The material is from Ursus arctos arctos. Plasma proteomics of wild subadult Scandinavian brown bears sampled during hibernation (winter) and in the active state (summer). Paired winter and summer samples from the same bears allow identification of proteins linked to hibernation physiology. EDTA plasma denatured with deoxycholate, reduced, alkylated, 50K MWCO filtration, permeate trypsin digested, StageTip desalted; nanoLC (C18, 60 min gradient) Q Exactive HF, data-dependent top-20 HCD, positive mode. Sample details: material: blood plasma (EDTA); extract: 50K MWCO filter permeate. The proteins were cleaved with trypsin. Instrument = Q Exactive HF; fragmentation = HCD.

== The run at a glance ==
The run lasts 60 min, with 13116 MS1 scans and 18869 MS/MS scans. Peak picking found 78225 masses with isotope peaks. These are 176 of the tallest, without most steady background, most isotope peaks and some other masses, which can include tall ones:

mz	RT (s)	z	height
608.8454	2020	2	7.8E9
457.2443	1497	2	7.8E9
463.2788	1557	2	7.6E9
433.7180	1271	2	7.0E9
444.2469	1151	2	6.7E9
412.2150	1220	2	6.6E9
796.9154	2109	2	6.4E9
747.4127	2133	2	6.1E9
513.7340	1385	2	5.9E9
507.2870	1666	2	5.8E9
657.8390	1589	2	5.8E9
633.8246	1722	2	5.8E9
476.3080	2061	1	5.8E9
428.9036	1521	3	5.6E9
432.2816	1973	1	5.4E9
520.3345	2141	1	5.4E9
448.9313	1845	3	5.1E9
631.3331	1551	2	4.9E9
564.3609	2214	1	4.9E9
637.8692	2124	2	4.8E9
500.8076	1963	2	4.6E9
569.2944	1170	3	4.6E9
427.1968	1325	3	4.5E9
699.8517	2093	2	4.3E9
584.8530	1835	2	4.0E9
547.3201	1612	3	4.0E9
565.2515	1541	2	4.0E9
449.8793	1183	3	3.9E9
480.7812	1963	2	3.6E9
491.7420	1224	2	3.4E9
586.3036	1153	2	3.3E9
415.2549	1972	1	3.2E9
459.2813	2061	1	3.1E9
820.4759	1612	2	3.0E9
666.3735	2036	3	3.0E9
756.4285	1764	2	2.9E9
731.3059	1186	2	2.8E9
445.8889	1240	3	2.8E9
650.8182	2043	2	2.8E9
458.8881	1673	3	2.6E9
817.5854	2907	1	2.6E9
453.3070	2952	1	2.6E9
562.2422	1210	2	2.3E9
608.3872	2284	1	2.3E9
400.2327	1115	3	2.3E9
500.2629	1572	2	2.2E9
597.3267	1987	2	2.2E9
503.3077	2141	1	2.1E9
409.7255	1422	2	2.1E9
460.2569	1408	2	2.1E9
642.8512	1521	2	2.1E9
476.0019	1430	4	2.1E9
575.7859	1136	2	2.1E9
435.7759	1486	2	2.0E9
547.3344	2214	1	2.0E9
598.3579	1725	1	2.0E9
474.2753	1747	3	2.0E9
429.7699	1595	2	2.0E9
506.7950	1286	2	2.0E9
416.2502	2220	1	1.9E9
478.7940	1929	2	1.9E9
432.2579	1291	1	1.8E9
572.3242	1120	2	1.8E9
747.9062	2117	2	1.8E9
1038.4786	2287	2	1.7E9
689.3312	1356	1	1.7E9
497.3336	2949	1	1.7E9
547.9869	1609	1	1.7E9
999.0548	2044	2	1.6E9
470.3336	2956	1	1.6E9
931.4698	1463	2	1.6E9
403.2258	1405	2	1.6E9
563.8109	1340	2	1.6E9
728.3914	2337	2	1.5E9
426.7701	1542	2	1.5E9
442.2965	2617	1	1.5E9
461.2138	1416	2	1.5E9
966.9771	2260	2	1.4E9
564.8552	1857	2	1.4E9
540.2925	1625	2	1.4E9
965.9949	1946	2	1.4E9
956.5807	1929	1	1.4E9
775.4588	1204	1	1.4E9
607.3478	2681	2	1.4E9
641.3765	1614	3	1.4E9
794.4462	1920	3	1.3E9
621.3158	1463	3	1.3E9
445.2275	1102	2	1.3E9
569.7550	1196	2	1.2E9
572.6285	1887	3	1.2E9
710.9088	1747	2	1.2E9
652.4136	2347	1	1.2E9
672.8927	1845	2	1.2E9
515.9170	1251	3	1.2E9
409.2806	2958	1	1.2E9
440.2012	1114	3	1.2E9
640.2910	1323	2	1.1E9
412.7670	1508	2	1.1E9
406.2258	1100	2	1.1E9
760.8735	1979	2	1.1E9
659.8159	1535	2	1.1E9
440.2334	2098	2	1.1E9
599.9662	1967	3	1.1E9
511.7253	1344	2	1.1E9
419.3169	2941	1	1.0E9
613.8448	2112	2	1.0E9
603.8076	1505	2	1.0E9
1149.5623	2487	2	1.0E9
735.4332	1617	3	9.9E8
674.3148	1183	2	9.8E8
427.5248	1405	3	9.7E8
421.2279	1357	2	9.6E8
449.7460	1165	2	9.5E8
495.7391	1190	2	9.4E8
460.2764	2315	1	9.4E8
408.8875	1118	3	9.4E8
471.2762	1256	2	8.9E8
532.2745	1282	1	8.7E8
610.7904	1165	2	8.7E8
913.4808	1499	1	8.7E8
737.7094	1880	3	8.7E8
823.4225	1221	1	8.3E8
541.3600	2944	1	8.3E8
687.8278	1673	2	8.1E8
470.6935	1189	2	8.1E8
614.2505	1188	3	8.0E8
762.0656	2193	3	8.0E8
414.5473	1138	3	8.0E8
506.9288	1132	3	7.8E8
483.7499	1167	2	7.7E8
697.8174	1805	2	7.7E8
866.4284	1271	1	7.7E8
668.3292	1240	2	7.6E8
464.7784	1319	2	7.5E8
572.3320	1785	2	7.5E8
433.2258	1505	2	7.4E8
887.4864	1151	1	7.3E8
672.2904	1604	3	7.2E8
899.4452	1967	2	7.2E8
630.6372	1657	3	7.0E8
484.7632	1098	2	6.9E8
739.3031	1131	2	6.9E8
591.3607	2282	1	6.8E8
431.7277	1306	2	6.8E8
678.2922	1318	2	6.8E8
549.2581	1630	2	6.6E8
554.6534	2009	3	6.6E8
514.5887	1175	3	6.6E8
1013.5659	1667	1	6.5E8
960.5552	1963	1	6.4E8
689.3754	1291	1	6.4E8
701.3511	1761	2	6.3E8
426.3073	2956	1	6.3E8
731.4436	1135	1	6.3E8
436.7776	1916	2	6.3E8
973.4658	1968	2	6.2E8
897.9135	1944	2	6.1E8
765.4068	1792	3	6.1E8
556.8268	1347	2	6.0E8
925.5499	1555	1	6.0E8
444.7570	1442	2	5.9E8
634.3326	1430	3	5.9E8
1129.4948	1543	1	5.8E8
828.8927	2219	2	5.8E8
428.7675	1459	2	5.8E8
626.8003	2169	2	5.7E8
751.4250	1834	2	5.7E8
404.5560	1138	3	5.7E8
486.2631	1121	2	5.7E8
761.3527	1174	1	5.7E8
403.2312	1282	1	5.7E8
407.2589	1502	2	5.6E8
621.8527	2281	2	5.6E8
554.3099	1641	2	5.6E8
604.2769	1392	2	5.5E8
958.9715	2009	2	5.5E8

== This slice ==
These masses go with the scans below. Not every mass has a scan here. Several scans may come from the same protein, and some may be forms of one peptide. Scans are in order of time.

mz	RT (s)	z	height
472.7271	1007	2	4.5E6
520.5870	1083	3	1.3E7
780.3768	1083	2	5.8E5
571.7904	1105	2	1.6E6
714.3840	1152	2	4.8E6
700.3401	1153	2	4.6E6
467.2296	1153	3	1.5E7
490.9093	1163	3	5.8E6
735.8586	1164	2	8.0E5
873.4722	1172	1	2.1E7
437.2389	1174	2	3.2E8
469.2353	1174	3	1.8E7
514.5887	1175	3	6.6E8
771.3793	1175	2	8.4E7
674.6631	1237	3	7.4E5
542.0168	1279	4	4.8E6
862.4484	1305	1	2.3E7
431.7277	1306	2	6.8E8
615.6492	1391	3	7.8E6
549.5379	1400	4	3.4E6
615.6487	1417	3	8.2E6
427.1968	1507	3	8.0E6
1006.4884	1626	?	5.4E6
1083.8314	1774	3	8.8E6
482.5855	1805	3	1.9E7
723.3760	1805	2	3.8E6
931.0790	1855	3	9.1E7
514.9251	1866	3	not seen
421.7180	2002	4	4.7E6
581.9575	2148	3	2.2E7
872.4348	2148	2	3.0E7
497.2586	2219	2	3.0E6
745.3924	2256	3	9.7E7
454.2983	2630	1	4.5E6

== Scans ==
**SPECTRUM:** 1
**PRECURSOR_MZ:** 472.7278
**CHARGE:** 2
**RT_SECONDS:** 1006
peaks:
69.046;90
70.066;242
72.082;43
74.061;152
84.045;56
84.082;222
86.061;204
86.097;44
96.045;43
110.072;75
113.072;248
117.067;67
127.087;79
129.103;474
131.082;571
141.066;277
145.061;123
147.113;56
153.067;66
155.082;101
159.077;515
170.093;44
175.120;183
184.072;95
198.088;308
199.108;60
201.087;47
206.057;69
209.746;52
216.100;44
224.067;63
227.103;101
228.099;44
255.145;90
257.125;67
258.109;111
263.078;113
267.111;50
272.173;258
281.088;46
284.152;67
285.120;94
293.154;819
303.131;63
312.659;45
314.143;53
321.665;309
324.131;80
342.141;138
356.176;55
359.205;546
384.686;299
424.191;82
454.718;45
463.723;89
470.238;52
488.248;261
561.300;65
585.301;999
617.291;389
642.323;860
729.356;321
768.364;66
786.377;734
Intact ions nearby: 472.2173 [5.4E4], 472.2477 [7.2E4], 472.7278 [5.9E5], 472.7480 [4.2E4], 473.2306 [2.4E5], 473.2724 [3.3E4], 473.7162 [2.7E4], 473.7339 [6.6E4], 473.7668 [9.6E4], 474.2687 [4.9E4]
Top hit: GTGSGPESPR
Confidence: confident
Peak assignments:
y5: 585.301
y6: 642.323
y5(2+): 293.154
y8: 786.377
a2: 131.082
y3: 359.205
b2: 159.077
y7: 729.356
y6(2+): 321.665
b3-H2O: 198.088
y8-H2O(2+): 384.686
b2-H2O: 141.066
y4: 488.248
y2: 272.173
immonium P: 70.066
y1: 175.120
immonium T: 74.061
b5-H2O: 342.141
int GS: 145.061
int GP: 155.082
int PE: 227.103
b4-H2O: 285.120
y2-NH3: 255.145
p-H2O(2+): 463.723
int GP-CO: 127.087
int GS-CO: 117.067
y5-H2O(2+): 284.152
y8-H2O: 768.364
b4: 303.131
int PE-CO: 199.108
immonium E-H2O: 84.045
y7-H2O(2+): 356.176
y4-H2O: 470.238
y6-H2O(2+): 312.659
b3: 216.100

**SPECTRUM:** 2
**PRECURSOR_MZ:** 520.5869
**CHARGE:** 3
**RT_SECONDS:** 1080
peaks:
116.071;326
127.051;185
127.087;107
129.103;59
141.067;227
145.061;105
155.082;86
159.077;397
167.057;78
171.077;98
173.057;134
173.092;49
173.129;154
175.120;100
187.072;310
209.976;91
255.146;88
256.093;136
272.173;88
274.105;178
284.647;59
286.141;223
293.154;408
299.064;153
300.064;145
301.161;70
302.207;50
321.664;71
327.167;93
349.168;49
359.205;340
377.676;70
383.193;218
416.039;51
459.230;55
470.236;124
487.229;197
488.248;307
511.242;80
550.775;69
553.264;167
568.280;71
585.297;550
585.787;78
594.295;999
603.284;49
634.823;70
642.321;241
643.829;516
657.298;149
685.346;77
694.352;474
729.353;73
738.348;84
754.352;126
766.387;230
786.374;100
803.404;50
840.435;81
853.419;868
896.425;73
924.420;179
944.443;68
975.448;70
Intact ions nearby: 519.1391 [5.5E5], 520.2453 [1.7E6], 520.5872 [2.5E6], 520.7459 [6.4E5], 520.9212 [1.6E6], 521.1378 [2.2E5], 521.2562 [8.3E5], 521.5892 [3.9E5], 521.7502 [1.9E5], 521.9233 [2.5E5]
Compared with scan 1, this peptide measures about 615.30 Da heavier. Shared peaks include that scan's y3, y4, y5, y5(2+), y6, y6(2+), y7 and y8.
Top hit: GDTVSRGTGSGPESPR
Confidence: confident
Peak assignments:
y12(2+): 594.295
y5: 585.297
y13(2+): 643.829
y14(2+): 694.352
y5(2+): 293.154
int GT: 159.077
y3: 359.205
y4: 488.248
y6: 642.321
int GT-H2O: 141.067
b3: 274.105
b3-H2O: 256.093
b2: 173.057
y4-H2O: 470.236
int GP-CO: 127.087
a2: 145.061
y8: 786.374
y1: 175.120
y2-NH3: 255.146
y2: 272.173
int GP: 155.082
y12-NH3(2+): 585.787
y14-H2O(2+): 685.346
y7: 729.353
y6(2+): 321.664
y5-NH3: 568.280
y13-H2O(2+): 634.823
int SRG: 301.161
b11: 975.448
y11(2+): 550.775
y10: 944.443

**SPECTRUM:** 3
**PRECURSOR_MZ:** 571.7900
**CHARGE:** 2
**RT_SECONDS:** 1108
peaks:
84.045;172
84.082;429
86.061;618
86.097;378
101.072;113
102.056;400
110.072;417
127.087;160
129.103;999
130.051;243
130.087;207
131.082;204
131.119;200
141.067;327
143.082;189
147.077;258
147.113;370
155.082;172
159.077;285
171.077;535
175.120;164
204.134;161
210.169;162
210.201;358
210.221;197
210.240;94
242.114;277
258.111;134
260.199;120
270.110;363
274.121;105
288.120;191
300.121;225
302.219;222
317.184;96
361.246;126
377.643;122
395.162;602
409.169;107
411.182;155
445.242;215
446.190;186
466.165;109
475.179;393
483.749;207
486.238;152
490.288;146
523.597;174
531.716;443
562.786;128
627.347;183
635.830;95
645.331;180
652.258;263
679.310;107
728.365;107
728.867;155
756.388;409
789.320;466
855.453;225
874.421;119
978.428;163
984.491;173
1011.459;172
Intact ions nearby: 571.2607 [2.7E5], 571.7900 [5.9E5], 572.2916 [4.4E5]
Top hit: GTEVEHETLK
Confidence: confident
Peak assignments:
y1-H2O: 129.103
immonium K-NH3: 84.082
immonium H: 110.072
y6: 756.388
immonium E: 102.056
immonium L/I: 86.097
y1: 147.113
b3-H2O: 270.110
b2-H2O: 141.067
b2: 159.077
y7: 855.453
y8-H2O(2+): 483.749
y1-NH3: 130.087
a2: 131.082
b3: 288.120
y5: 627.347
y8: 984.491
immonium E-H2O: 84.045
y4: 490.288
p-H2O(2+): 562.786
y3: 361.246
y2: 260.199

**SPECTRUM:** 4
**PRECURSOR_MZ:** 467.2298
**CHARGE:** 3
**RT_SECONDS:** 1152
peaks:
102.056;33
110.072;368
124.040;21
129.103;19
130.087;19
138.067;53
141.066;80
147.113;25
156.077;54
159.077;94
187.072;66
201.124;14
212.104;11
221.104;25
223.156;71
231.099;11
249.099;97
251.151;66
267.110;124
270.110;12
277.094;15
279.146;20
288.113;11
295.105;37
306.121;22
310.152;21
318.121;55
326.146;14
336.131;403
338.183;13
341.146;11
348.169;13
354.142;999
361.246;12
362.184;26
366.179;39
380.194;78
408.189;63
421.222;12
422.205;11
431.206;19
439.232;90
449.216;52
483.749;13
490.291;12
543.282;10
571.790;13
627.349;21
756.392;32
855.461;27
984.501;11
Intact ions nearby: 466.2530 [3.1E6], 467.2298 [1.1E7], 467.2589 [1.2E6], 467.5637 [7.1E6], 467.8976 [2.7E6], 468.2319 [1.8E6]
Relative to scan 3, the neutral mass is about 257.10 Da heavier. Shared peaks include scan 3's y1, y3, y4, y5, y6, y7 and y8.
Top hit: GEAGTEVEHETLK
Confidence: confident
Peak assignments:
immonium H: 110.072
a2: 159.077
b2: 187.072
int VEH: 366.179
immonium E: 102.056
y6: 756.392
y7: 855.461
y1: 147.113
y5: 627.349
y1-H2O: 129.103
y1-NH3: 130.087
y10(2+): 571.790
int VEH-H2O: 348.169
y8-H2O(2+): 483.749
y4: 490.291
y3: 361.246
y8: 984.501
y9(2+): 543.282

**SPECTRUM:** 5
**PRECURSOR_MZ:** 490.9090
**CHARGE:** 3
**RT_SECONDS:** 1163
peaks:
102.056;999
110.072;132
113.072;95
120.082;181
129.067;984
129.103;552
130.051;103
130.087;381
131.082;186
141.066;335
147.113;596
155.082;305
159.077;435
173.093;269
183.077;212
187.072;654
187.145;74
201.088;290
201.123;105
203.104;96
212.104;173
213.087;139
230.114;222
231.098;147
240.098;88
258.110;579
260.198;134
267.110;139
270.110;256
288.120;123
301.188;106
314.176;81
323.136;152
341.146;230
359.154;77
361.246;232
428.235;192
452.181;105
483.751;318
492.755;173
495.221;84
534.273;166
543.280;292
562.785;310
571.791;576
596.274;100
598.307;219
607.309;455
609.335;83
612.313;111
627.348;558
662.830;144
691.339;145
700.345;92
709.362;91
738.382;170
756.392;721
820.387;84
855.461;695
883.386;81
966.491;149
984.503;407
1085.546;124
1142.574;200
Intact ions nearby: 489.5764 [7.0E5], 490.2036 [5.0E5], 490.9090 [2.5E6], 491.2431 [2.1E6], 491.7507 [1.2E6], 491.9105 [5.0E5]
Compared with scan 4, the neutral mass is about 71.04 Da heavier. Recurring here: that scan's y1, y3, y5, y6, y7, y8, y9(2+) and y10(2+). Shifted by that mass: scan 4's b2 to 258.110 (b3 here).
Top hit: AGEAGTEVEHETLK
Confidence: confident
Peak assignments:
immonium E: 102.056
b2: 129.067
y6: 756.392
y7: 855.461
int GE: 187.072
y1: 147.113
b3: 258.110
y10(2+): 571.791
y5: 627.348
y1-H2O: 129.103
y11(2+): 607.309
int GT: 159.077
y8: 984.503
y1-NH3: 130.087
int GT-H2O: 141.066
y8-H2O(2+): 483.751
y10-H2O(2+): 562.785
y9(2+): 543.280
int EA: 201.088
int EA-CO: 173.093
int GTE-H2O: 270.110
y3: 361.246
a3: 230.114
y11-H2O(2+): 598.307
int EA-H2O: 183.077
y10: 1142.574
y7(2+): 428.235
int GT-CO: 131.082
y8(2+): 492.755
y6-H2O: 738.382
y9-H2O(2+): 534.273
y8-H2O: 966.491
int TE: 231.098
y13-H2O(2+): 691.339
y12-H2O(2+): 662.830
int EH: 267.110
int TE-H2O: 213.087
y2: 260.198
immonium H: 110.072
y9: 1085.546
int GTE: 288.120
int TE-CO: 203.104
y13(2+): 700.345
b3-H2O: 240.098
int EVEH: 495.221
y5-H2O: 609.335
y5(2+): 314.176

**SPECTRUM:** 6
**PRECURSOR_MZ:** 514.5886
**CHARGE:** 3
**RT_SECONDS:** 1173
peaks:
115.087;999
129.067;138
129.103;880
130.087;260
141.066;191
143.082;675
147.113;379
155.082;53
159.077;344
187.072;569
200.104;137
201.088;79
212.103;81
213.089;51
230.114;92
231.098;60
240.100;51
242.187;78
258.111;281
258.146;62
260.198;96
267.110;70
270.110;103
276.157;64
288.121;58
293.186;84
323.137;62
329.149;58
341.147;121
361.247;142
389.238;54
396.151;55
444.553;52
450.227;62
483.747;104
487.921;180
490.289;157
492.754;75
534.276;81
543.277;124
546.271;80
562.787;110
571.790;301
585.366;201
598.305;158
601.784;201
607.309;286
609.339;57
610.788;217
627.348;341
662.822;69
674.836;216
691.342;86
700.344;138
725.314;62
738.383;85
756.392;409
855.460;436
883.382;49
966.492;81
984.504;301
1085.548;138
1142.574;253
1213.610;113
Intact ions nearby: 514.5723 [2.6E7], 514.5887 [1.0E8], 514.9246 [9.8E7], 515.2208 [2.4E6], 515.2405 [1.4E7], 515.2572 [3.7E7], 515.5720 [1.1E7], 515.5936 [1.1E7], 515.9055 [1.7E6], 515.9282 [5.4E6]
Against scan 5, this peptide measures about 71.04 Da heavier. Shared peaks include scan 5's y8, y8(2+), y9, y9(2+), y10, y10(2+), y11(2+) and y13(2+). Shifted by that mass: that scan's b2 to 200.104 (b3 here), b3 to 329.149 (b4 here).
Top hit: AAGEAGTEVEHETLK
Confidence: confident
Peak assignments:
a2: 115.087
y1-H2O: 129.103
b2: 143.082
int GE: 187.072
y7: 855.460
y6: 756.392
y1: 147.113
int GT: 159.077
y5: 627.348
y10(2+): 571.790
y8: 984.504
y11(2+): 607.309
int AGE: 258.111
y1-NH3: 130.087
y10: 1142.574
int GT-H2O: 141.066
y11-H2O(2+): 598.305
y4: 490.289
y3: 361.247
int AG: 129.067
y9: 1085.548
y13(2+): 700.344
b3: 200.104
y9(2+): 543.277
y11: 1213.610
y10-H2O(2+): 562.787
y8-H2O(2+): 483.747
int GTE-H2O: 270.110
y2: 260.198
int AGT: 230.114
y13-H2O(2+): 691.342
y6-H2O: 738.383
int AGT-H2O: 212.103
y8-H2O: 966.492
y9-H2O(2+): 534.276
int EA: 201.088
y2-H2O: 242.187
y8(2+): 492.754
int EH: 267.110
y12-H2O(2+): 662.822
int TE: 231.098
b4: 329.149
int GTE: 288.121
y5-H2O: 609.339
int EHE: 396.151
int TE-H2O: 213.089
int AGE-H2O: 240.100

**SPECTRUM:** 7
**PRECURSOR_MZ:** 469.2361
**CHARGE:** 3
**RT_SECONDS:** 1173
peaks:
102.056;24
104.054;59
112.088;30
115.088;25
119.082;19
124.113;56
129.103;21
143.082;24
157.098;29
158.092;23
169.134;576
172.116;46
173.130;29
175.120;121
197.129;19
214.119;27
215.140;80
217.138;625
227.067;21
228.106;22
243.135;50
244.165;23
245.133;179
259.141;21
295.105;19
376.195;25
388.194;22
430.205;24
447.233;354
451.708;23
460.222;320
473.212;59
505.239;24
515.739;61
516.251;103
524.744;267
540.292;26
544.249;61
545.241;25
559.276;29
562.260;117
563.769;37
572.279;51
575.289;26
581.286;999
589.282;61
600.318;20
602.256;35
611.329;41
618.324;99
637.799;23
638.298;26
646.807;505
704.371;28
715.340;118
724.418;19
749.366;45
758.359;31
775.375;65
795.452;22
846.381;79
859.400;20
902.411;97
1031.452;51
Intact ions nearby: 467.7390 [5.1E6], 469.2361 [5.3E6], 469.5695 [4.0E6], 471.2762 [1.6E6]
Top hit: IMLEGSGRDGNTR
Confidence: confident
Peak assignments:
y11(2+): 581.286
a2: 217.138
y12(2+): 646.807
y4: 447.233
y9(2+): 460.222
y10(2+): 524.744
b2: 245.133
y1: 175.120
y5: 562.260
y9-NH3: 902.411
int LE-CO: 215.140
y10-H2O(2+): 515.739
y5-H2O: 544.249
immonium M: 104.054
y10-NH3: 1031.452
y11-H2O(2+): 572.279
int LE: 243.135
y7-NH3: 758.359
immonium R-NH3: 112.088
y12-NH3(2+): 638.298
y4-NH3: 430.205
immonium E: 102.056
y9-NH3(2+): 451.708
y12-H2O(2+): 637.799
y1-NH3: 158.092
y7(2+): 388.194
y2-NH3: 259.141

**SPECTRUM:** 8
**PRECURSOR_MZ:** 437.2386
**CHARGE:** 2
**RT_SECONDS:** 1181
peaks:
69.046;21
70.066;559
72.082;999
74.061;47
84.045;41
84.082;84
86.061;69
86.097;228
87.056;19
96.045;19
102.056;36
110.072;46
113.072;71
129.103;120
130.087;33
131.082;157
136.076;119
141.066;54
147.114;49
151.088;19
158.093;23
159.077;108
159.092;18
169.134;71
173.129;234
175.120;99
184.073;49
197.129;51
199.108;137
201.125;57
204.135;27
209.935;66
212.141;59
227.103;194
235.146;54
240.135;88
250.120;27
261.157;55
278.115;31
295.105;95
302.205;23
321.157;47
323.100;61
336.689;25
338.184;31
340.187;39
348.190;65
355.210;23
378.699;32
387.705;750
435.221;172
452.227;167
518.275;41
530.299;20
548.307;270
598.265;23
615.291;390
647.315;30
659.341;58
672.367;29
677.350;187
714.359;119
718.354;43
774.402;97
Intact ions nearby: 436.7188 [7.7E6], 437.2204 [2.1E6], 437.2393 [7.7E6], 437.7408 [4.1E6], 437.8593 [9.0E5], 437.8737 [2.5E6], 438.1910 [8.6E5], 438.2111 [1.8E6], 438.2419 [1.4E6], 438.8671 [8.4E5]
Top hit: VPELSSGGK
Confidence: confident
Peak assignments:
immonium V: 72.082
y8(2+): 387.705
immonium P: 70.066
y6: 548.307
int LS-CO: 173.129
immonium L/I: 86.097
int PE: 227.103
y7: 677.350
y5: 435.221
int PE-CO: 199.108
y1-H2O: 129.103
y8: 774.402
immonium K-NH3: 84.082
a2: 169.134
y4: 348.190
y7-H2O: 659.341
int LS: 201.125
y3: 261.157
b2: 197.129
y1: 147.114
immonium E-H2O: 84.045
int PEL: 340.187
immonium E: 102.056
y1-NH3: 130.087
y8-H2O(2+): 378.699
y2: 204.135
y6-H2O: 530.299

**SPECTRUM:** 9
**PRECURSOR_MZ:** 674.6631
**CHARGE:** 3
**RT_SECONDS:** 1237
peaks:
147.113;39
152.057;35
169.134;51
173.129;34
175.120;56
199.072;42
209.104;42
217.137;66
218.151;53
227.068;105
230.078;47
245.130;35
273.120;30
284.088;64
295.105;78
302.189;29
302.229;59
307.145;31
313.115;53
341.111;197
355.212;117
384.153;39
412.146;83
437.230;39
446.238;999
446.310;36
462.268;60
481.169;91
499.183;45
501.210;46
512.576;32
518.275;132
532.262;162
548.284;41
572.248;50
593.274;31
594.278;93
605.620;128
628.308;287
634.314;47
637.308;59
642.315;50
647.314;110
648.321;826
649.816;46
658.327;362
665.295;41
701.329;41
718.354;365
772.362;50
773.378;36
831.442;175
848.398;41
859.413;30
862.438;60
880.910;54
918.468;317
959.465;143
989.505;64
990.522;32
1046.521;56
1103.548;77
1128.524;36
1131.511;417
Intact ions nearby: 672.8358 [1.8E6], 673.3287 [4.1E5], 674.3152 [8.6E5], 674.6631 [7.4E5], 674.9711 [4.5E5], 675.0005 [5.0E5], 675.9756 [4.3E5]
Top hit: IMLEGSGRDGN[Deamidated]TRGDTVSR
Confidence: probable
Peak assignments:
y8(2+): 446.238
b11: 1131.511
y10(2+): 532.262
b9: 959.465
a2: 217.137
y4: 462.268
y1: 175.120
b17(2+): 880.910
y6: 634.314
y8-H2O(2+): 437.230
b2: 245.130

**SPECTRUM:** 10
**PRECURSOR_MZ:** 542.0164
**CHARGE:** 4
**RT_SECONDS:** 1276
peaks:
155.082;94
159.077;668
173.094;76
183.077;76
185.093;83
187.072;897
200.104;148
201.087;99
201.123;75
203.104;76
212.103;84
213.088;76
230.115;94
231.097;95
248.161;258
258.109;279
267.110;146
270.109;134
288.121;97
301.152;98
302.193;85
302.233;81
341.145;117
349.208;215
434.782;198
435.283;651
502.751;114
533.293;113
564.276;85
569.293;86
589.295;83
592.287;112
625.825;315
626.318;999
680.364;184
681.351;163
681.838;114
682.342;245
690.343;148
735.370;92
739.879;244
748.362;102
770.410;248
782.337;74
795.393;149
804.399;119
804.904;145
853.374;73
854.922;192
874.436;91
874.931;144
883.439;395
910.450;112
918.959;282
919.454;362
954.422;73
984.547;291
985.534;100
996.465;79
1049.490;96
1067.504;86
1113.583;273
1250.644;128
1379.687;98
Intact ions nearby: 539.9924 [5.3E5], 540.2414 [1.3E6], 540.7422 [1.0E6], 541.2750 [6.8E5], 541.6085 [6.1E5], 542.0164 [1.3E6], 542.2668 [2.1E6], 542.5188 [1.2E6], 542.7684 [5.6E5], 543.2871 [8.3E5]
Top hit: unknown

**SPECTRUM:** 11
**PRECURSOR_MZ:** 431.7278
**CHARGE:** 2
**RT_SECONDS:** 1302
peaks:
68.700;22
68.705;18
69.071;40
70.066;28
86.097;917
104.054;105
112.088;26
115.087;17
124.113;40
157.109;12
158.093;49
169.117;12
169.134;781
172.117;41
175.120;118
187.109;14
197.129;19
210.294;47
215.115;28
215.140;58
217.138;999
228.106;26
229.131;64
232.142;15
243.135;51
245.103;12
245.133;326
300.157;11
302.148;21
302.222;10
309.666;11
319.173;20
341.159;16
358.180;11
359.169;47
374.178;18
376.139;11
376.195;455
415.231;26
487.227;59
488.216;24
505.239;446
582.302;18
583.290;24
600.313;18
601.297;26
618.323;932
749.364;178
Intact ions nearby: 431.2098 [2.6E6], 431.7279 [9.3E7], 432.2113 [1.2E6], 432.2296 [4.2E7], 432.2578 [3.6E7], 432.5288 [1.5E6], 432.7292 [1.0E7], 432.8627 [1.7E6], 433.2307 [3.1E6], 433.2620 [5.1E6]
Against scan 7, this peptide measures about 543.25 Da lighter. Recurring here: scan 7's b2 and y1. Moved by the same mass, divided by the ion's charge: that scan's y11(2+) to 309.666 (y6(2+) here).
Top hit: IMLEGSGR
Confidence: confident
Peak assignments:
a2: 217.138
y6: 618.323
immonium L/I: 86.097
y4: 376.195
y5: 505.239
b2: 245.133
y7: 749.364
y1: 175.120
immonium M: 104.054
y5-H2O: 487.227
int LE-CO: 215.140
int LE: 243.135
y1-NH3: 158.093
y4-NH3: 359.169
y2-NH3: 215.115
y6-NH3: 601.297
immonium R-NH3: 112.088
y5-NH3: 488.216
y3-NH3: 302.148
y3: 319.173
int MLE: 374.178
y6-H2O: 600.313
y2: 232.142
y1-H2O: 157.109
int LEG: 300.157
y6(2+): 309.666

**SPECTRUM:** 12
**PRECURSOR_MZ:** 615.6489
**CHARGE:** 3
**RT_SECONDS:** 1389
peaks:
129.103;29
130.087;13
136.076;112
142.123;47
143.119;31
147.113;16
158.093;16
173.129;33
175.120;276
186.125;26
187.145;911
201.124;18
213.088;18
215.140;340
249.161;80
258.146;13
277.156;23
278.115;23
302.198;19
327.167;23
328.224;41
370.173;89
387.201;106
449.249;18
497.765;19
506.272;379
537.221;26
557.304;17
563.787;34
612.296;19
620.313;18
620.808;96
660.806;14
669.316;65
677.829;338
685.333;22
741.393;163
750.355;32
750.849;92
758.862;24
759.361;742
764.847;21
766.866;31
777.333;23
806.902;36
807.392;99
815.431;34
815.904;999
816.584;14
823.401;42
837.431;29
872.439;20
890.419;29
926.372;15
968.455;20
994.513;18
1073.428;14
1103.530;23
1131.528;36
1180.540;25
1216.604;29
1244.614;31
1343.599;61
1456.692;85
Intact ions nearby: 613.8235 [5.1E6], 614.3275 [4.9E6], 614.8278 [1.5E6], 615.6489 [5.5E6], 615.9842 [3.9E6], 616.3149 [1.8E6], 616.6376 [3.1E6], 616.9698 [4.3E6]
Top hit: TIIYNNN[Deamidated]NRPSGIPDR
Confidence: confident
Peak assignments:
y14(2+): 815.904
a2: 187.145
y13(2+): 759.361
y9(2+): 506.272
b2: 215.140
y12(2+): 677.829
y1: 175.120
y7: 741.393
immonium Y: 136.076
y3: 387.201
y14-NH3(2+): 807.392
y11(2+): 620.808
y13-NH3(2+): 750.849
y3-NH3: 370.173
int IY-CO: 249.161
y12-NH3(2+): 669.316
b3: 328.224
y14-H2O(2+): 806.902
y10(2+): 563.787
y13-H2O(2+): 750.355
int IY: 277.156
int YN: 278.115
y15(2+): 872.439
y11-NH3(2+): 612.296
int PD: 213.088
y8(2+): 449.249
y9-NH3: 994.513
y5: 557.304
y1-NH3: 158.093
int SGI: 258.146

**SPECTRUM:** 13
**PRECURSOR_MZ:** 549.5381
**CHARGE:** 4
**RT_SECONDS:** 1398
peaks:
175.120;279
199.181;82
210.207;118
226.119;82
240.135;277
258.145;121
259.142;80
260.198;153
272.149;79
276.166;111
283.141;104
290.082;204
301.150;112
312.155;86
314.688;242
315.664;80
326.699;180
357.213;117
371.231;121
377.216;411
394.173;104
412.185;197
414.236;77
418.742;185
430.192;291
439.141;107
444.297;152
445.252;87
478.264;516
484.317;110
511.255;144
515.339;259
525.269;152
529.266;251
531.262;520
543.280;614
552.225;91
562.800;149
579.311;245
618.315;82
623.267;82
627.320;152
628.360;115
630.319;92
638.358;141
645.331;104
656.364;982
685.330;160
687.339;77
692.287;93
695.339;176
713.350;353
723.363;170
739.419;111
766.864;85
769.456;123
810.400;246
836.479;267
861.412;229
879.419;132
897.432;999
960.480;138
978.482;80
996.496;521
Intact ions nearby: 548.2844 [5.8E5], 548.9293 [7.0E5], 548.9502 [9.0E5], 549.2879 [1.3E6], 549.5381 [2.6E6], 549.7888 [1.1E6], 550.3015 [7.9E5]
Top hit: GDKELLIGN[Deamidated]EKVSSGSTTTTR at M+1
Confidence: probable
Peak assignments:
y9: 897.432
b6: 656.364
b5: 543.280
y10: 996.496
y4: 478.264
y3: 377.216
y14(2+): 713.350
b4: 430.192
y1: 175.120
int KE-H2O: 240.135
y8: 810.400
y5: 579.311
b4-H2O: 412.185
y7: 723.363
b5-H2O: 525.269
y12(2+): 627.320
y11(2+): 562.800
b6-H2O: 638.358
y9-H2O: 879.419
b7: 769.456
int KE: 258.145
int KEL: 371.231
int EKV: 357.213
b3: 301.150
y2: 276.166
int KELL: 484.317
b3-H2O: 283.141
y12-H2O(2+): 618.315
y10-H2O: 978.482
y2-NH3: 259.142

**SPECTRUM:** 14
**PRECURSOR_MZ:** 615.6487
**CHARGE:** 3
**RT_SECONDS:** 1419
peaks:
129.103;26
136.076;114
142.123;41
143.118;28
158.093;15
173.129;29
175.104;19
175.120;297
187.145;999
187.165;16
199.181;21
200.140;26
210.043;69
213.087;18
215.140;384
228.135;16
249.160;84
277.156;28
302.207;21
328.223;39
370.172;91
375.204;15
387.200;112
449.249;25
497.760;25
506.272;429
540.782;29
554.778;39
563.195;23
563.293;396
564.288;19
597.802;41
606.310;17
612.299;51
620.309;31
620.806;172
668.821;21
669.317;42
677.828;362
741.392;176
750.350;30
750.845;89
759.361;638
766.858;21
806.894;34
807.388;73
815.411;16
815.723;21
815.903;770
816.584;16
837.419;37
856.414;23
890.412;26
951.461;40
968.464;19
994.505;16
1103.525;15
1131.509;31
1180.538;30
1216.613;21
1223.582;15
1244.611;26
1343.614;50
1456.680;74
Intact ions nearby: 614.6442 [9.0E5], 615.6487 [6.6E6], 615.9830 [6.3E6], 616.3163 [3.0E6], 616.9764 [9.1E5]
Same precursor as scan 12. A modification may sit on another residue here, which would move the fragments between the two sites. The peaks in common include that scan's y3, y7, y8(2+), y9(2+), y11(2+), y12(2+), y13(2+) and y14(2+).
Top hit: TIIYNN[Deamidated]NNRPSGIPDR
Confidence: likely
Lower-ranked matches: TIIYNNN[Deamidated]NRPSGIPDR (unlikely)
The site of the modification is ambiguous.
Peak assignments (top candidate):
a2: 187.145
y14(2+): 815.903
y13(2+): 759.361
y9(2+): 506.272
y10(2+): 563.293
b2: 215.140
y12(2+): 677.828
y1: 175.120
y7: 741.392
y11(2+): 620.806
immonium Y: 136.076
y3: 387.200
y3-NH3: 370.172
y13-NH3(2+): 750.845
int IY-CO: 249.160
y14-NH3(2+): 807.388
y11-NH3(2+): 612.299
y12-NH3(2+): 669.317
b3: 328.223
y10-NH3(2+): 554.778
y14-H2O(2+): 806.894
y13-H2O(2+): 750.350
int IY: 277.156
y9-NH3(2+): 497.760
y8(2+): 449.249
y12-H2O(2+): 668.821
int PD: 213.087
y9-NH3: 994.505
y11-NH3: 1223.582
y1-NH3: 158.093

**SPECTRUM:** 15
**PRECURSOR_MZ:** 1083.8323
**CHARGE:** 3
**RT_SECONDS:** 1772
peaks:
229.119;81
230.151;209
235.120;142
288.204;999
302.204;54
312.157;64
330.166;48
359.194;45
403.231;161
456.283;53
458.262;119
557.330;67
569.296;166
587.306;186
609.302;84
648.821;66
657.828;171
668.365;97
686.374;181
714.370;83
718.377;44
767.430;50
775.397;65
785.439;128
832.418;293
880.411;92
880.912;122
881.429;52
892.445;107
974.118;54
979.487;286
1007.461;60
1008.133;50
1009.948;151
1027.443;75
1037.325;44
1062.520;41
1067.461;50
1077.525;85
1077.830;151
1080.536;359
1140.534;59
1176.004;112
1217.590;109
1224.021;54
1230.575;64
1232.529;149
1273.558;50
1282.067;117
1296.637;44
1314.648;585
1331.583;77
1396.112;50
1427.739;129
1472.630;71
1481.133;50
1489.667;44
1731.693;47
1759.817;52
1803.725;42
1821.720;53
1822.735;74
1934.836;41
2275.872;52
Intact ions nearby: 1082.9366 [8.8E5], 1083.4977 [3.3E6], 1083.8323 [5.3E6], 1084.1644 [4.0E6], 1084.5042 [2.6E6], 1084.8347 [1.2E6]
Top hit: EVTKEVVNSEDGSDC[Carbamidomethyl]GDLPHTFGGSLDDIR at M+1
Confidence: confident
Peak assignments:
y2: 288.204
y12: 1314.648
y10: 1080.536
y8: 832.418
y9: 979.487
int TK: 230.151
b5: 587.306
b6: 686.374
y12(2+): 657.828
b5-H2O: 569.296
y3: 403.231
y19(2+): 1009.948
p-NH3(3+): 1077.830
y23(2+): 1232.529
int PH: 235.120
y13: 1427.739
b7: 785.439
y16(2+) 13C: 880.912
b4: 458.262
y24(2+): 1282.067
y11: 1217.590
b6-H2O: 668.365
y16(2+): 880.411
y11(2+): 609.302
y13(2+): 714.370
b2: 229.119
y25(2+): 1331.583
b14-NH3: 1472.630
y12-H2O(2+): 648.821
y7: 775.397
b3-H2O: 312.157
y28(3+): 1007.461
y23-NH3(2+): 1224.021
int KEVV: 456.283
y16: 1759.817
b28(2+): 1481.133
b7-H2O: 767.430
y20(2+): 1067.461
y26(2+): 1396.112
b3: 330.166
int TKE: 359.194
b14: 1489.667
y6: 718.377
y12-H2O: 1296.637
b17-H2O: 1803.725
b18: 1934.836
y10-H2O: 1062.520

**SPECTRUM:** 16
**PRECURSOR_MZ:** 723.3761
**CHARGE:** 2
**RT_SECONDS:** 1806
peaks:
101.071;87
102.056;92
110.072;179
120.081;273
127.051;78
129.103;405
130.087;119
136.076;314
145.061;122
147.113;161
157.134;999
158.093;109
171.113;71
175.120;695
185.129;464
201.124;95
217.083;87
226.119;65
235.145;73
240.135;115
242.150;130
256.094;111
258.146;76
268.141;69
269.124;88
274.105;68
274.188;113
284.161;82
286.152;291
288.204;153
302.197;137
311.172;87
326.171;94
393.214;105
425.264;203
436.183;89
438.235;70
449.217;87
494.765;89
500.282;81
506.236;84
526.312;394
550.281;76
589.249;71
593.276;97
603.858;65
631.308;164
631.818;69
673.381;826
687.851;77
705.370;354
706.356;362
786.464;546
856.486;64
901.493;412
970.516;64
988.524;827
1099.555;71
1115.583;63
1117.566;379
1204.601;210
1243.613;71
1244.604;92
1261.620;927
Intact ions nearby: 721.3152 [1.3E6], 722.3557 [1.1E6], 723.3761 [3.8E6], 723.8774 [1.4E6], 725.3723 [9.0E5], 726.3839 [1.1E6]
Top hit: ALGSESDIFTHLR
Confidence: confident
Peak assignments:
a2: 157.134
y11: 1261.620
y8: 988.524
y5: 673.381
y1: 175.120
y6: 786.464
b2: 185.129
y7: 901.493
y4: 526.312
y9: 1117.566
immonium F: 120.081
y10: 1204.601
y3: 425.264
immonium H: 110.072
y11(2+): 631.308
y2: 288.204
b3: 242.150
int GS: 145.061
int LGS-H2O: 240.135
int GSE-H2O: 256.094
y1-NH3: 158.093
immonium E: 102.056
y11-NH3: 1244.604
y8(2+): 494.765
b4-H2O: 311.172
int SE: 217.083
int GS-H2O: 127.051
y12(2+): 687.851
y9-H2O(2+): 550.281
int LGS: 258.146
int LG: 171.113
y11-H2O: 1243.613
y9-H2O: 1099.555
int GSE: 274.105
y8-H2O: 970.516

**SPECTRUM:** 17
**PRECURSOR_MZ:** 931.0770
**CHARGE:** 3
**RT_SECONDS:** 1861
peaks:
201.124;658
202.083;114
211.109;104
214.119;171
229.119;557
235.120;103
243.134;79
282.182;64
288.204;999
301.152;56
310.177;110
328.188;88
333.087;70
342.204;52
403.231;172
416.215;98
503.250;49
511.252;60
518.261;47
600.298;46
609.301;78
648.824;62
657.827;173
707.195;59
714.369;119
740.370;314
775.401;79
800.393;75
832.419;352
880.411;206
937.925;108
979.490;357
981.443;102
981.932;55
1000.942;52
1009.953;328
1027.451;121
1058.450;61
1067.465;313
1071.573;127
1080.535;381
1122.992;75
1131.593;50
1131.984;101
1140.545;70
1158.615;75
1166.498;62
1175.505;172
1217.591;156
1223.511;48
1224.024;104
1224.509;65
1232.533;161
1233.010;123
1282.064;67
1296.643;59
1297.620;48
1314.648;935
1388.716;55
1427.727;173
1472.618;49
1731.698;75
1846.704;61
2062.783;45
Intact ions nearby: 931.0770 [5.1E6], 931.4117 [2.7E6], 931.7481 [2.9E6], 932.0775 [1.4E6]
Top hit: EVVNSEDGSDC[Carbamidomethyl]GDLPHTFGGSLDDIR
Confidence: confident
Peak assignments:
y2: 288.204
y12: 1314.648
a2: 201.124
b2: 229.119
y10: 1080.535
y9: 979.490
y8: 832.419
y19(2+): 1009.953
y20(2+): 1067.465
y16(2+): 880.411
y12(2+): 657.827
y13: 1427.727
y22(2+): 1175.505
y3: 403.231
int VN: 214.119
y23(2+): 1232.533
y11: 1217.591
y13(2+): 714.369
int NS: 202.083
b3-H2O: 310.177
y17(2+): 937.925
b2-H2O: 211.109
int PH: 235.120
y18(2+): 981.443
y21(2+): 1131.984
b3: 328.188
y7: 775.401
y11(2+): 609.301
y15(2+): 800.393
int DC[Carbamidomethyl]G: 333.087
y24(2+): 1282.064
y22-H2O(2+): 1166.498
y12-H2O(2+): 648.824
y20-H2O(2+): 1058.450
b5-H2O: 511.252
y12-H2O: 1296.643
int VNS: 301.152
y19-H2O(2+): 1000.942
y12-NH3: 1297.620
y23-H2O(2+): 1223.511
y4: 518.261
y11-H2O(2+): 600.298

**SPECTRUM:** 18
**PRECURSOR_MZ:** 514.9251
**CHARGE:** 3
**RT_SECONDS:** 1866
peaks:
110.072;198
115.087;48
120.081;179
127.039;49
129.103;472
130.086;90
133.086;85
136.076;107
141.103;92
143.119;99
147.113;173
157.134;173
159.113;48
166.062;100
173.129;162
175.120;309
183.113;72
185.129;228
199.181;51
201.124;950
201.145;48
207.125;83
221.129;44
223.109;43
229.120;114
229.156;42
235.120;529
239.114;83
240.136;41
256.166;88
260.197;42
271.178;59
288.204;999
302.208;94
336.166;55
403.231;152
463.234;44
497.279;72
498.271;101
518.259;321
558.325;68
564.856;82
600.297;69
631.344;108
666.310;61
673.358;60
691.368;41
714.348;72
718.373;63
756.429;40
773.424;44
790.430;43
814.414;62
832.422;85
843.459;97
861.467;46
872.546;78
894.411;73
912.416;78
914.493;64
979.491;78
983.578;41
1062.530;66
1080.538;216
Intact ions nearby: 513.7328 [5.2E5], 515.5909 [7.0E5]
Relative to scan 17, this peptide measures about 1248.46 Da lighter. The peaks in common include scan 17's y2, y3, y4, y8, y9 and y10.
Top hit: DLPHTFGGSLDDIR
Confidence: confident
Peak assignments:
y2: 288.204
a2: 201.124
int PH: 235.120
y4: 518.259
y1: 175.120
y10: 1080.538
immonium H: 110.072
immonium F: 120.081
y3: 403.231
b2: 229.120
y5: 631.344
y8: 832.422
int PH-CO: 207.125
int HT: 239.114
b9: 912.416
y9: 979.491
b9-H2O: 894.411
y11-H2O(2+): 600.297
y10-H2O: 1062.530
y6: 718.373
y8-H2O: 814.414
y2-NH3: 271.178
int PHT: 336.166
b4: 463.234

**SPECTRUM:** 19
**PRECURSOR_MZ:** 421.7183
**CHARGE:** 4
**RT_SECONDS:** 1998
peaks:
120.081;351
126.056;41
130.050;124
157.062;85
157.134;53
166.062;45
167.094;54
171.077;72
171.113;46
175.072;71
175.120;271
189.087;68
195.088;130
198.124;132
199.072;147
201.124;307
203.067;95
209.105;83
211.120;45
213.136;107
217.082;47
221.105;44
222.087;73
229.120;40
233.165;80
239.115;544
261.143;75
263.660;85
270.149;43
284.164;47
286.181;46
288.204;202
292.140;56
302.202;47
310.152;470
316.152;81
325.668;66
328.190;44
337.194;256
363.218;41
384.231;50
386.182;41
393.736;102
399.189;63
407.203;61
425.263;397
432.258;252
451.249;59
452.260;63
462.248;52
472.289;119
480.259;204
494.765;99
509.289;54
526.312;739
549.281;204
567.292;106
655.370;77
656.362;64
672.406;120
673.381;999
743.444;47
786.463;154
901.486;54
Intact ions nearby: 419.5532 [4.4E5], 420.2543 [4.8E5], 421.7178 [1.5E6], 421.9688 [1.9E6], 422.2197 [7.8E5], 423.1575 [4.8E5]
Against scan 16, the neutral mass is about 238.11 Da heavier. Shared peaks include that scan's y1, y2, y3, y4, y5, y6, y7 and y8(2+). Shifted by that mass: that scan's b3 to 480.259 (b5 here).
Top hit: THALGSESDIFTHLR
Confidence: confident
Peak assignments:
y5: 673.381
y4: 526.312
b2: 239.115
b3: 310.152
y3: 425.263
immonium F: 120.081
int DI-CO: 201.124
y1: 175.120
y5(2+): 337.194
b5: 480.259
b6-H2O: 549.281
y2: 288.204
y6: 786.463
int SE-H2O: 199.072
y3(2+): 213.136
b6: 567.292
y6(2+): 393.736
y8(2+): 494.765
int SD: 203.067
y4(2+): 263.660
int HA: 209.105
int SDI: 316.152
y5-H2O: 655.370
int SD-CO: 175.072
int SE-CO: 189.087
a5: 452.260
y7(2+): 451.249
b3-H2O: 292.140
y4-NH3: 509.289
y7: 901.486
b5-H2O: 462.248
int SE: 217.082
int LG: 171.113
a2: 211.120
b2-H2O: 221.105
y5-H2O(2+): 328.190
int FTH: 386.182
int DI: 229.120

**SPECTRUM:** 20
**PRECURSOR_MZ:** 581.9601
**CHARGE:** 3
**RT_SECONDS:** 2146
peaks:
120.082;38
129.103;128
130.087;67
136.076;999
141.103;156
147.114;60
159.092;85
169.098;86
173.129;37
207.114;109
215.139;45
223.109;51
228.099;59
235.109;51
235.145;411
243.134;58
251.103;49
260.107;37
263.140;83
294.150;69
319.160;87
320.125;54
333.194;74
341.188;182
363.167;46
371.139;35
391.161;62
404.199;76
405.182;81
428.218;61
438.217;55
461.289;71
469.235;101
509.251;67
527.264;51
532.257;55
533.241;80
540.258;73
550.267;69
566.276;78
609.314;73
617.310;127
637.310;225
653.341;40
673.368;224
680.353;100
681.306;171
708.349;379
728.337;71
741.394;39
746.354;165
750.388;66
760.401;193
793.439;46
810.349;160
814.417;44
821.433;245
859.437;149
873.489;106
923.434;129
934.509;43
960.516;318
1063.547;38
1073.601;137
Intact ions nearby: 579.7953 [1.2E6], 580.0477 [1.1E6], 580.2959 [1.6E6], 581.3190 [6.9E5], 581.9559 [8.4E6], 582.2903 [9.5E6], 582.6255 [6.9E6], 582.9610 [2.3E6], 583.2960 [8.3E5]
Top hit: APPGWQALLEMQQM[Oxidation]K
Confidence: confident
Peak assignments:
b7: 708.349
b8: 821.433
b6: 637.310
y5: 681.306
y6-CH4SO: 746.354
y6: 810.349
a2: 141.103
y7-CH4SO: 859.437
y7: 923.434
y1-H2O: 129.103
y5-CH4SO: 617.310
a7: 680.353
b2: 169.098
immonium W: 159.092
y3-NH3: 405.182
y4-NH3: 533.241
int PPGWQ: 566.276
y3-H2O: 404.199
int PGWQA: 540.258
a6: 609.314
y2: 294.150
y4: 550.267
b5: 509.251
y1-NH3: 130.087
y1: 147.114
int PPGW: 438.217
y4-H2O: 532.257
a8: 793.439
b9: 934.509
int PGWQAL: 653.341
b10: 1063.547
Likely also present: YVASSYLSLSPDKWK/3 at m/z 581.97, with b2 263.140, y2 333.194, y3 461.289, y5 673.368, y6 760.401, y7 873.489, y8 960.516, y9 1073.601

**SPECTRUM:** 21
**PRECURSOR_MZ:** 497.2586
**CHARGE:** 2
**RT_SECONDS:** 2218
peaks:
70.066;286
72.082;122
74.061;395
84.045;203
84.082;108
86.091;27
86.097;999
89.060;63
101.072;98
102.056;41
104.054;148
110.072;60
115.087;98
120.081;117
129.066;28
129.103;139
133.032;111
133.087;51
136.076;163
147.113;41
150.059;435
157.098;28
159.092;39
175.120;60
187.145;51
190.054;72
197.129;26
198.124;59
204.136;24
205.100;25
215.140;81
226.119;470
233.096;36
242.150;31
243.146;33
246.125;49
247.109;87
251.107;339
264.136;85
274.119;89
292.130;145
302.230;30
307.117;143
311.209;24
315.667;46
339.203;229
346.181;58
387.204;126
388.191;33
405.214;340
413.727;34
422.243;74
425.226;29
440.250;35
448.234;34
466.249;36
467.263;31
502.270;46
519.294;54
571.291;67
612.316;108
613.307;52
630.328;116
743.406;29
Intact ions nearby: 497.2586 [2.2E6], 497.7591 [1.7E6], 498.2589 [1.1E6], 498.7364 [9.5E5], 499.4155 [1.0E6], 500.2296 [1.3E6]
Top hit: QYLPQLTM
Confidence: confident
Peak assignments:
immonium L/I: 86.097
int PQ: 226.119
y1: 150.059
immonium T: 74.061
b3: 405.214
y2: 251.107
immonium P: 70.066
int LPQ: 339.203
immonium Q-NH3: 84.045
immonium Y: 136.076
immonium M: 104.054
b2: 292.130
b3-H2O: 387.204
b5: 630.328
b5-H2O: 612.316
a1: 101.072
b2-H2O: 274.119
a2: 264.136
int LT: 215.140
y5-H2O: 571.291
int PQ-CO: 198.124
y3-H2O: 346.181
b5-NH3: 613.307
int LT-CO: 187.145
b4: 502.270
y2-H2O: 233.096
int PQLT: 440.250
b3-NH3: 388.191
int QL: 242.150
b6: 743.406
int LT-H2O: 197.129

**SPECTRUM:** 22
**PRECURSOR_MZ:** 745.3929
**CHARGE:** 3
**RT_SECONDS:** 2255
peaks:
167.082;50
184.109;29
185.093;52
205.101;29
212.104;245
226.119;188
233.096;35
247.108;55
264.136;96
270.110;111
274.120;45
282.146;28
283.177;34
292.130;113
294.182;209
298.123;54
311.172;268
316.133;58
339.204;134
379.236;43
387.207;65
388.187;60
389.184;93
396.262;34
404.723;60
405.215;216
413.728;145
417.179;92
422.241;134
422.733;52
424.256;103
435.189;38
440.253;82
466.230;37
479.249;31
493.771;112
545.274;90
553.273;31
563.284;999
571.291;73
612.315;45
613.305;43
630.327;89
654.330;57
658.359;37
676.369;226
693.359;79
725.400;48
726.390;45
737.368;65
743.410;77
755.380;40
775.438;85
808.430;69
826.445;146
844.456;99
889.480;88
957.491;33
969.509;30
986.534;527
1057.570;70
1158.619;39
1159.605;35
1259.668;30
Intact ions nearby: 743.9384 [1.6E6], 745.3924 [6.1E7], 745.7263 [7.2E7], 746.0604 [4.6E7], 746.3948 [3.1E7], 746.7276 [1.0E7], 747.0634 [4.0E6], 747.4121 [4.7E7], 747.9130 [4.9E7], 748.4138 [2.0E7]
Compared with scan 21, this peptide measures about 1240.65 Da heavier. Shared peaks include that scan's b2, b3, b5 and b6.
Top hit: QYLPQLTMTTAPNVLPGDFK
Confidence: confident
Peak assignments:
y5: 563.284
y9: 986.534
int PNV: 311.172
int PN: 212.104
y6: 676.369
b3: 405.215
y2: 294.182
int PQ: 226.119
b7-H2O: 826.445
int LPQ: 339.204
b2: 292.130
y9(2+): 493.771
int PGD: 270.110
int PNVL: 424.256
b7: 844.456
a2: 264.136
int PGDF: 417.179
y5-H2O: 545.274
b5: 630.327
y8: 889.480
y7: 775.438
int PQLT: 440.253
b6: 743.410
int PQLTM: 571.291
y10: 1057.570
b3-H2O: 387.207
b3-NH3: 388.187
b6-H2O: 725.400
b2-H2O: 274.120
b6-NH3: 726.390
b5-H2O: 612.315
b5-NH3: 613.305
y11: 1158.619
int TMTT: 435.189
y4: 466.230
y6-H2O: 658.359
int TM: 233.096
b8-H2O: 957.491
y12: 1259.668
y9-NH3: 969.509
int PN-CO: 184.109
int TM-CO: 205.101
y5(2+): 282.146

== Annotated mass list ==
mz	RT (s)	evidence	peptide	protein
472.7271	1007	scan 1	GTGSGPESPR	Fibrinogen alpha chain (A0A452RFM8)
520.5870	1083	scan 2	GDTVSRGTGSGPESPR	Fibrinogen alpha chain (A0A452RFM8)
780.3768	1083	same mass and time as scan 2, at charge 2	GDTVSRGTGSGPESPR	Fibrinogen alpha chain (A0A452RFM8)
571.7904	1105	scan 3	GTEVEHETLK	Fibrinogen alpha chain (A0A452RFM8)
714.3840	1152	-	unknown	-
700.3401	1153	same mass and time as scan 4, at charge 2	GEAGTEVEHETLK	Fibrinogen alpha chain (A0A452RFM8)
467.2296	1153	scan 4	GEAGTEVEHETLK	Fibrinogen alpha chain (A0A452RFM8)
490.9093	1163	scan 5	AGEAGTEVEHETLK	Fibrinogen alpha chain (A0A452RFM8)
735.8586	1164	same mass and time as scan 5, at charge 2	AGEAGTEVEHETLK	Fibrinogen alpha chain (A0A452RFM8)
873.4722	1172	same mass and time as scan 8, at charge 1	VPELSSGGK	Fibrinogen alpha chain (A0A452RFM8)
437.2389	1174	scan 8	VPELSSGGK	Fibrinogen alpha chain (A0A452RFM8)
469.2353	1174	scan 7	IMLEGSGRDGNTR	Fibrinogen alpha chain (A0A452RFM8)
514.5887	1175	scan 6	AAGEAGTEVEHETLK	Fibrinogen alpha chain (A0A452RFM8)
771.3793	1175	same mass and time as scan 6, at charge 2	AAGEAGTEVEHETLK	Fibrinogen alpha chain (A0A452RFM8)
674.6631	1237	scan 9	IMLEGSGRDGN[Deamidated]TRGDTVSR	Fibrinogen alpha chain (A0A452RFM8)
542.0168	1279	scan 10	unknown	-
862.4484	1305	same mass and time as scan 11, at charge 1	IMLEGSGR	Fibrinogen alpha chain (A0A452RFM8)
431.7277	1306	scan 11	IMLEGSGR	Fibrinogen alpha chain (A0A452RFM8)
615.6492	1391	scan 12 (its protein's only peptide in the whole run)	TIIYNNN[Deamidated]NRPSGIPDR	Ig-like domain-containing protein (A0A452QAA2) (rests on one peptide)
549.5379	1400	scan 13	GDKELLIGN[Deamidated]EKVSSGSTTTTR at M+1	Fibrinogen alpha chain (A0A452RFM8)
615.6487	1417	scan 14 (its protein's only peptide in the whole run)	TIIYNN[Deamidated]NNRPSGIPDR (site uncertain)	Ig-like domain-containing protein (A0A452QAA2) (rests on one peptide)
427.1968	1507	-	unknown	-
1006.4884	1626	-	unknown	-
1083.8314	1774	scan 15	EVTKEVVNSEDGSDC[Carbamidomethyl]GDLPHTFGGSLDDIR at M+1	Fibrinogen alpha chain (A0A452RFM8)
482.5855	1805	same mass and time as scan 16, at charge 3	ALGSESDIFTHLR	Fibrinogen alpha chain (A0A452RFM8)
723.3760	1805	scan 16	ALGSESDIFTHLR	Fibrinogen alpha chain (A0A452RFM8)
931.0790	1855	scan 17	EVVNSEDGSDC[Carbamidomethyl]GDLPHTFGGSLDDIR	Fibrinogen alpha chain (A0A452RFM8)
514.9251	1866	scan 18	DLPHTFGGSLDDIR	Fibrinogen alpha chain (A0A452RFM8)
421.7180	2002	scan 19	THALGSESDIFTHLR	Fibrinogen alpha chain (A0A452RFM8)
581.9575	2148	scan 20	APPGWQALLEMQQM[Oxidation]K	Fibrinogen alpha chain (A0A452RFM8)
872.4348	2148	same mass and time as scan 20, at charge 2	APPGWQALLEMQQM[Oxidation]K	Fibrinogen alpha chain (A0A452RFM8)
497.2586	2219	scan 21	QYLPQLTM	Fibrinogen alpha chain (A0A452RFM8)
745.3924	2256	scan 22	QYLPQLTMTTAPNVLPGDFK	Fibrinogen alpha chain (A0A452RFM8)
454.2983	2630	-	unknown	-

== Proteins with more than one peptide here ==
- Scans 1, 2, 3, 4, 5, 6, 7, 8, 9, 11, 13, 15, 16, 17, 18, 19, 20, 21 and 22: 19 peptides of Fibrinogen alpha chain (A0A452RFM8, Ursus americanus). These scans cover residues 219-238, 244-287, 638-658, 677-706, 740-763 and 792-806 of its 1064 residues.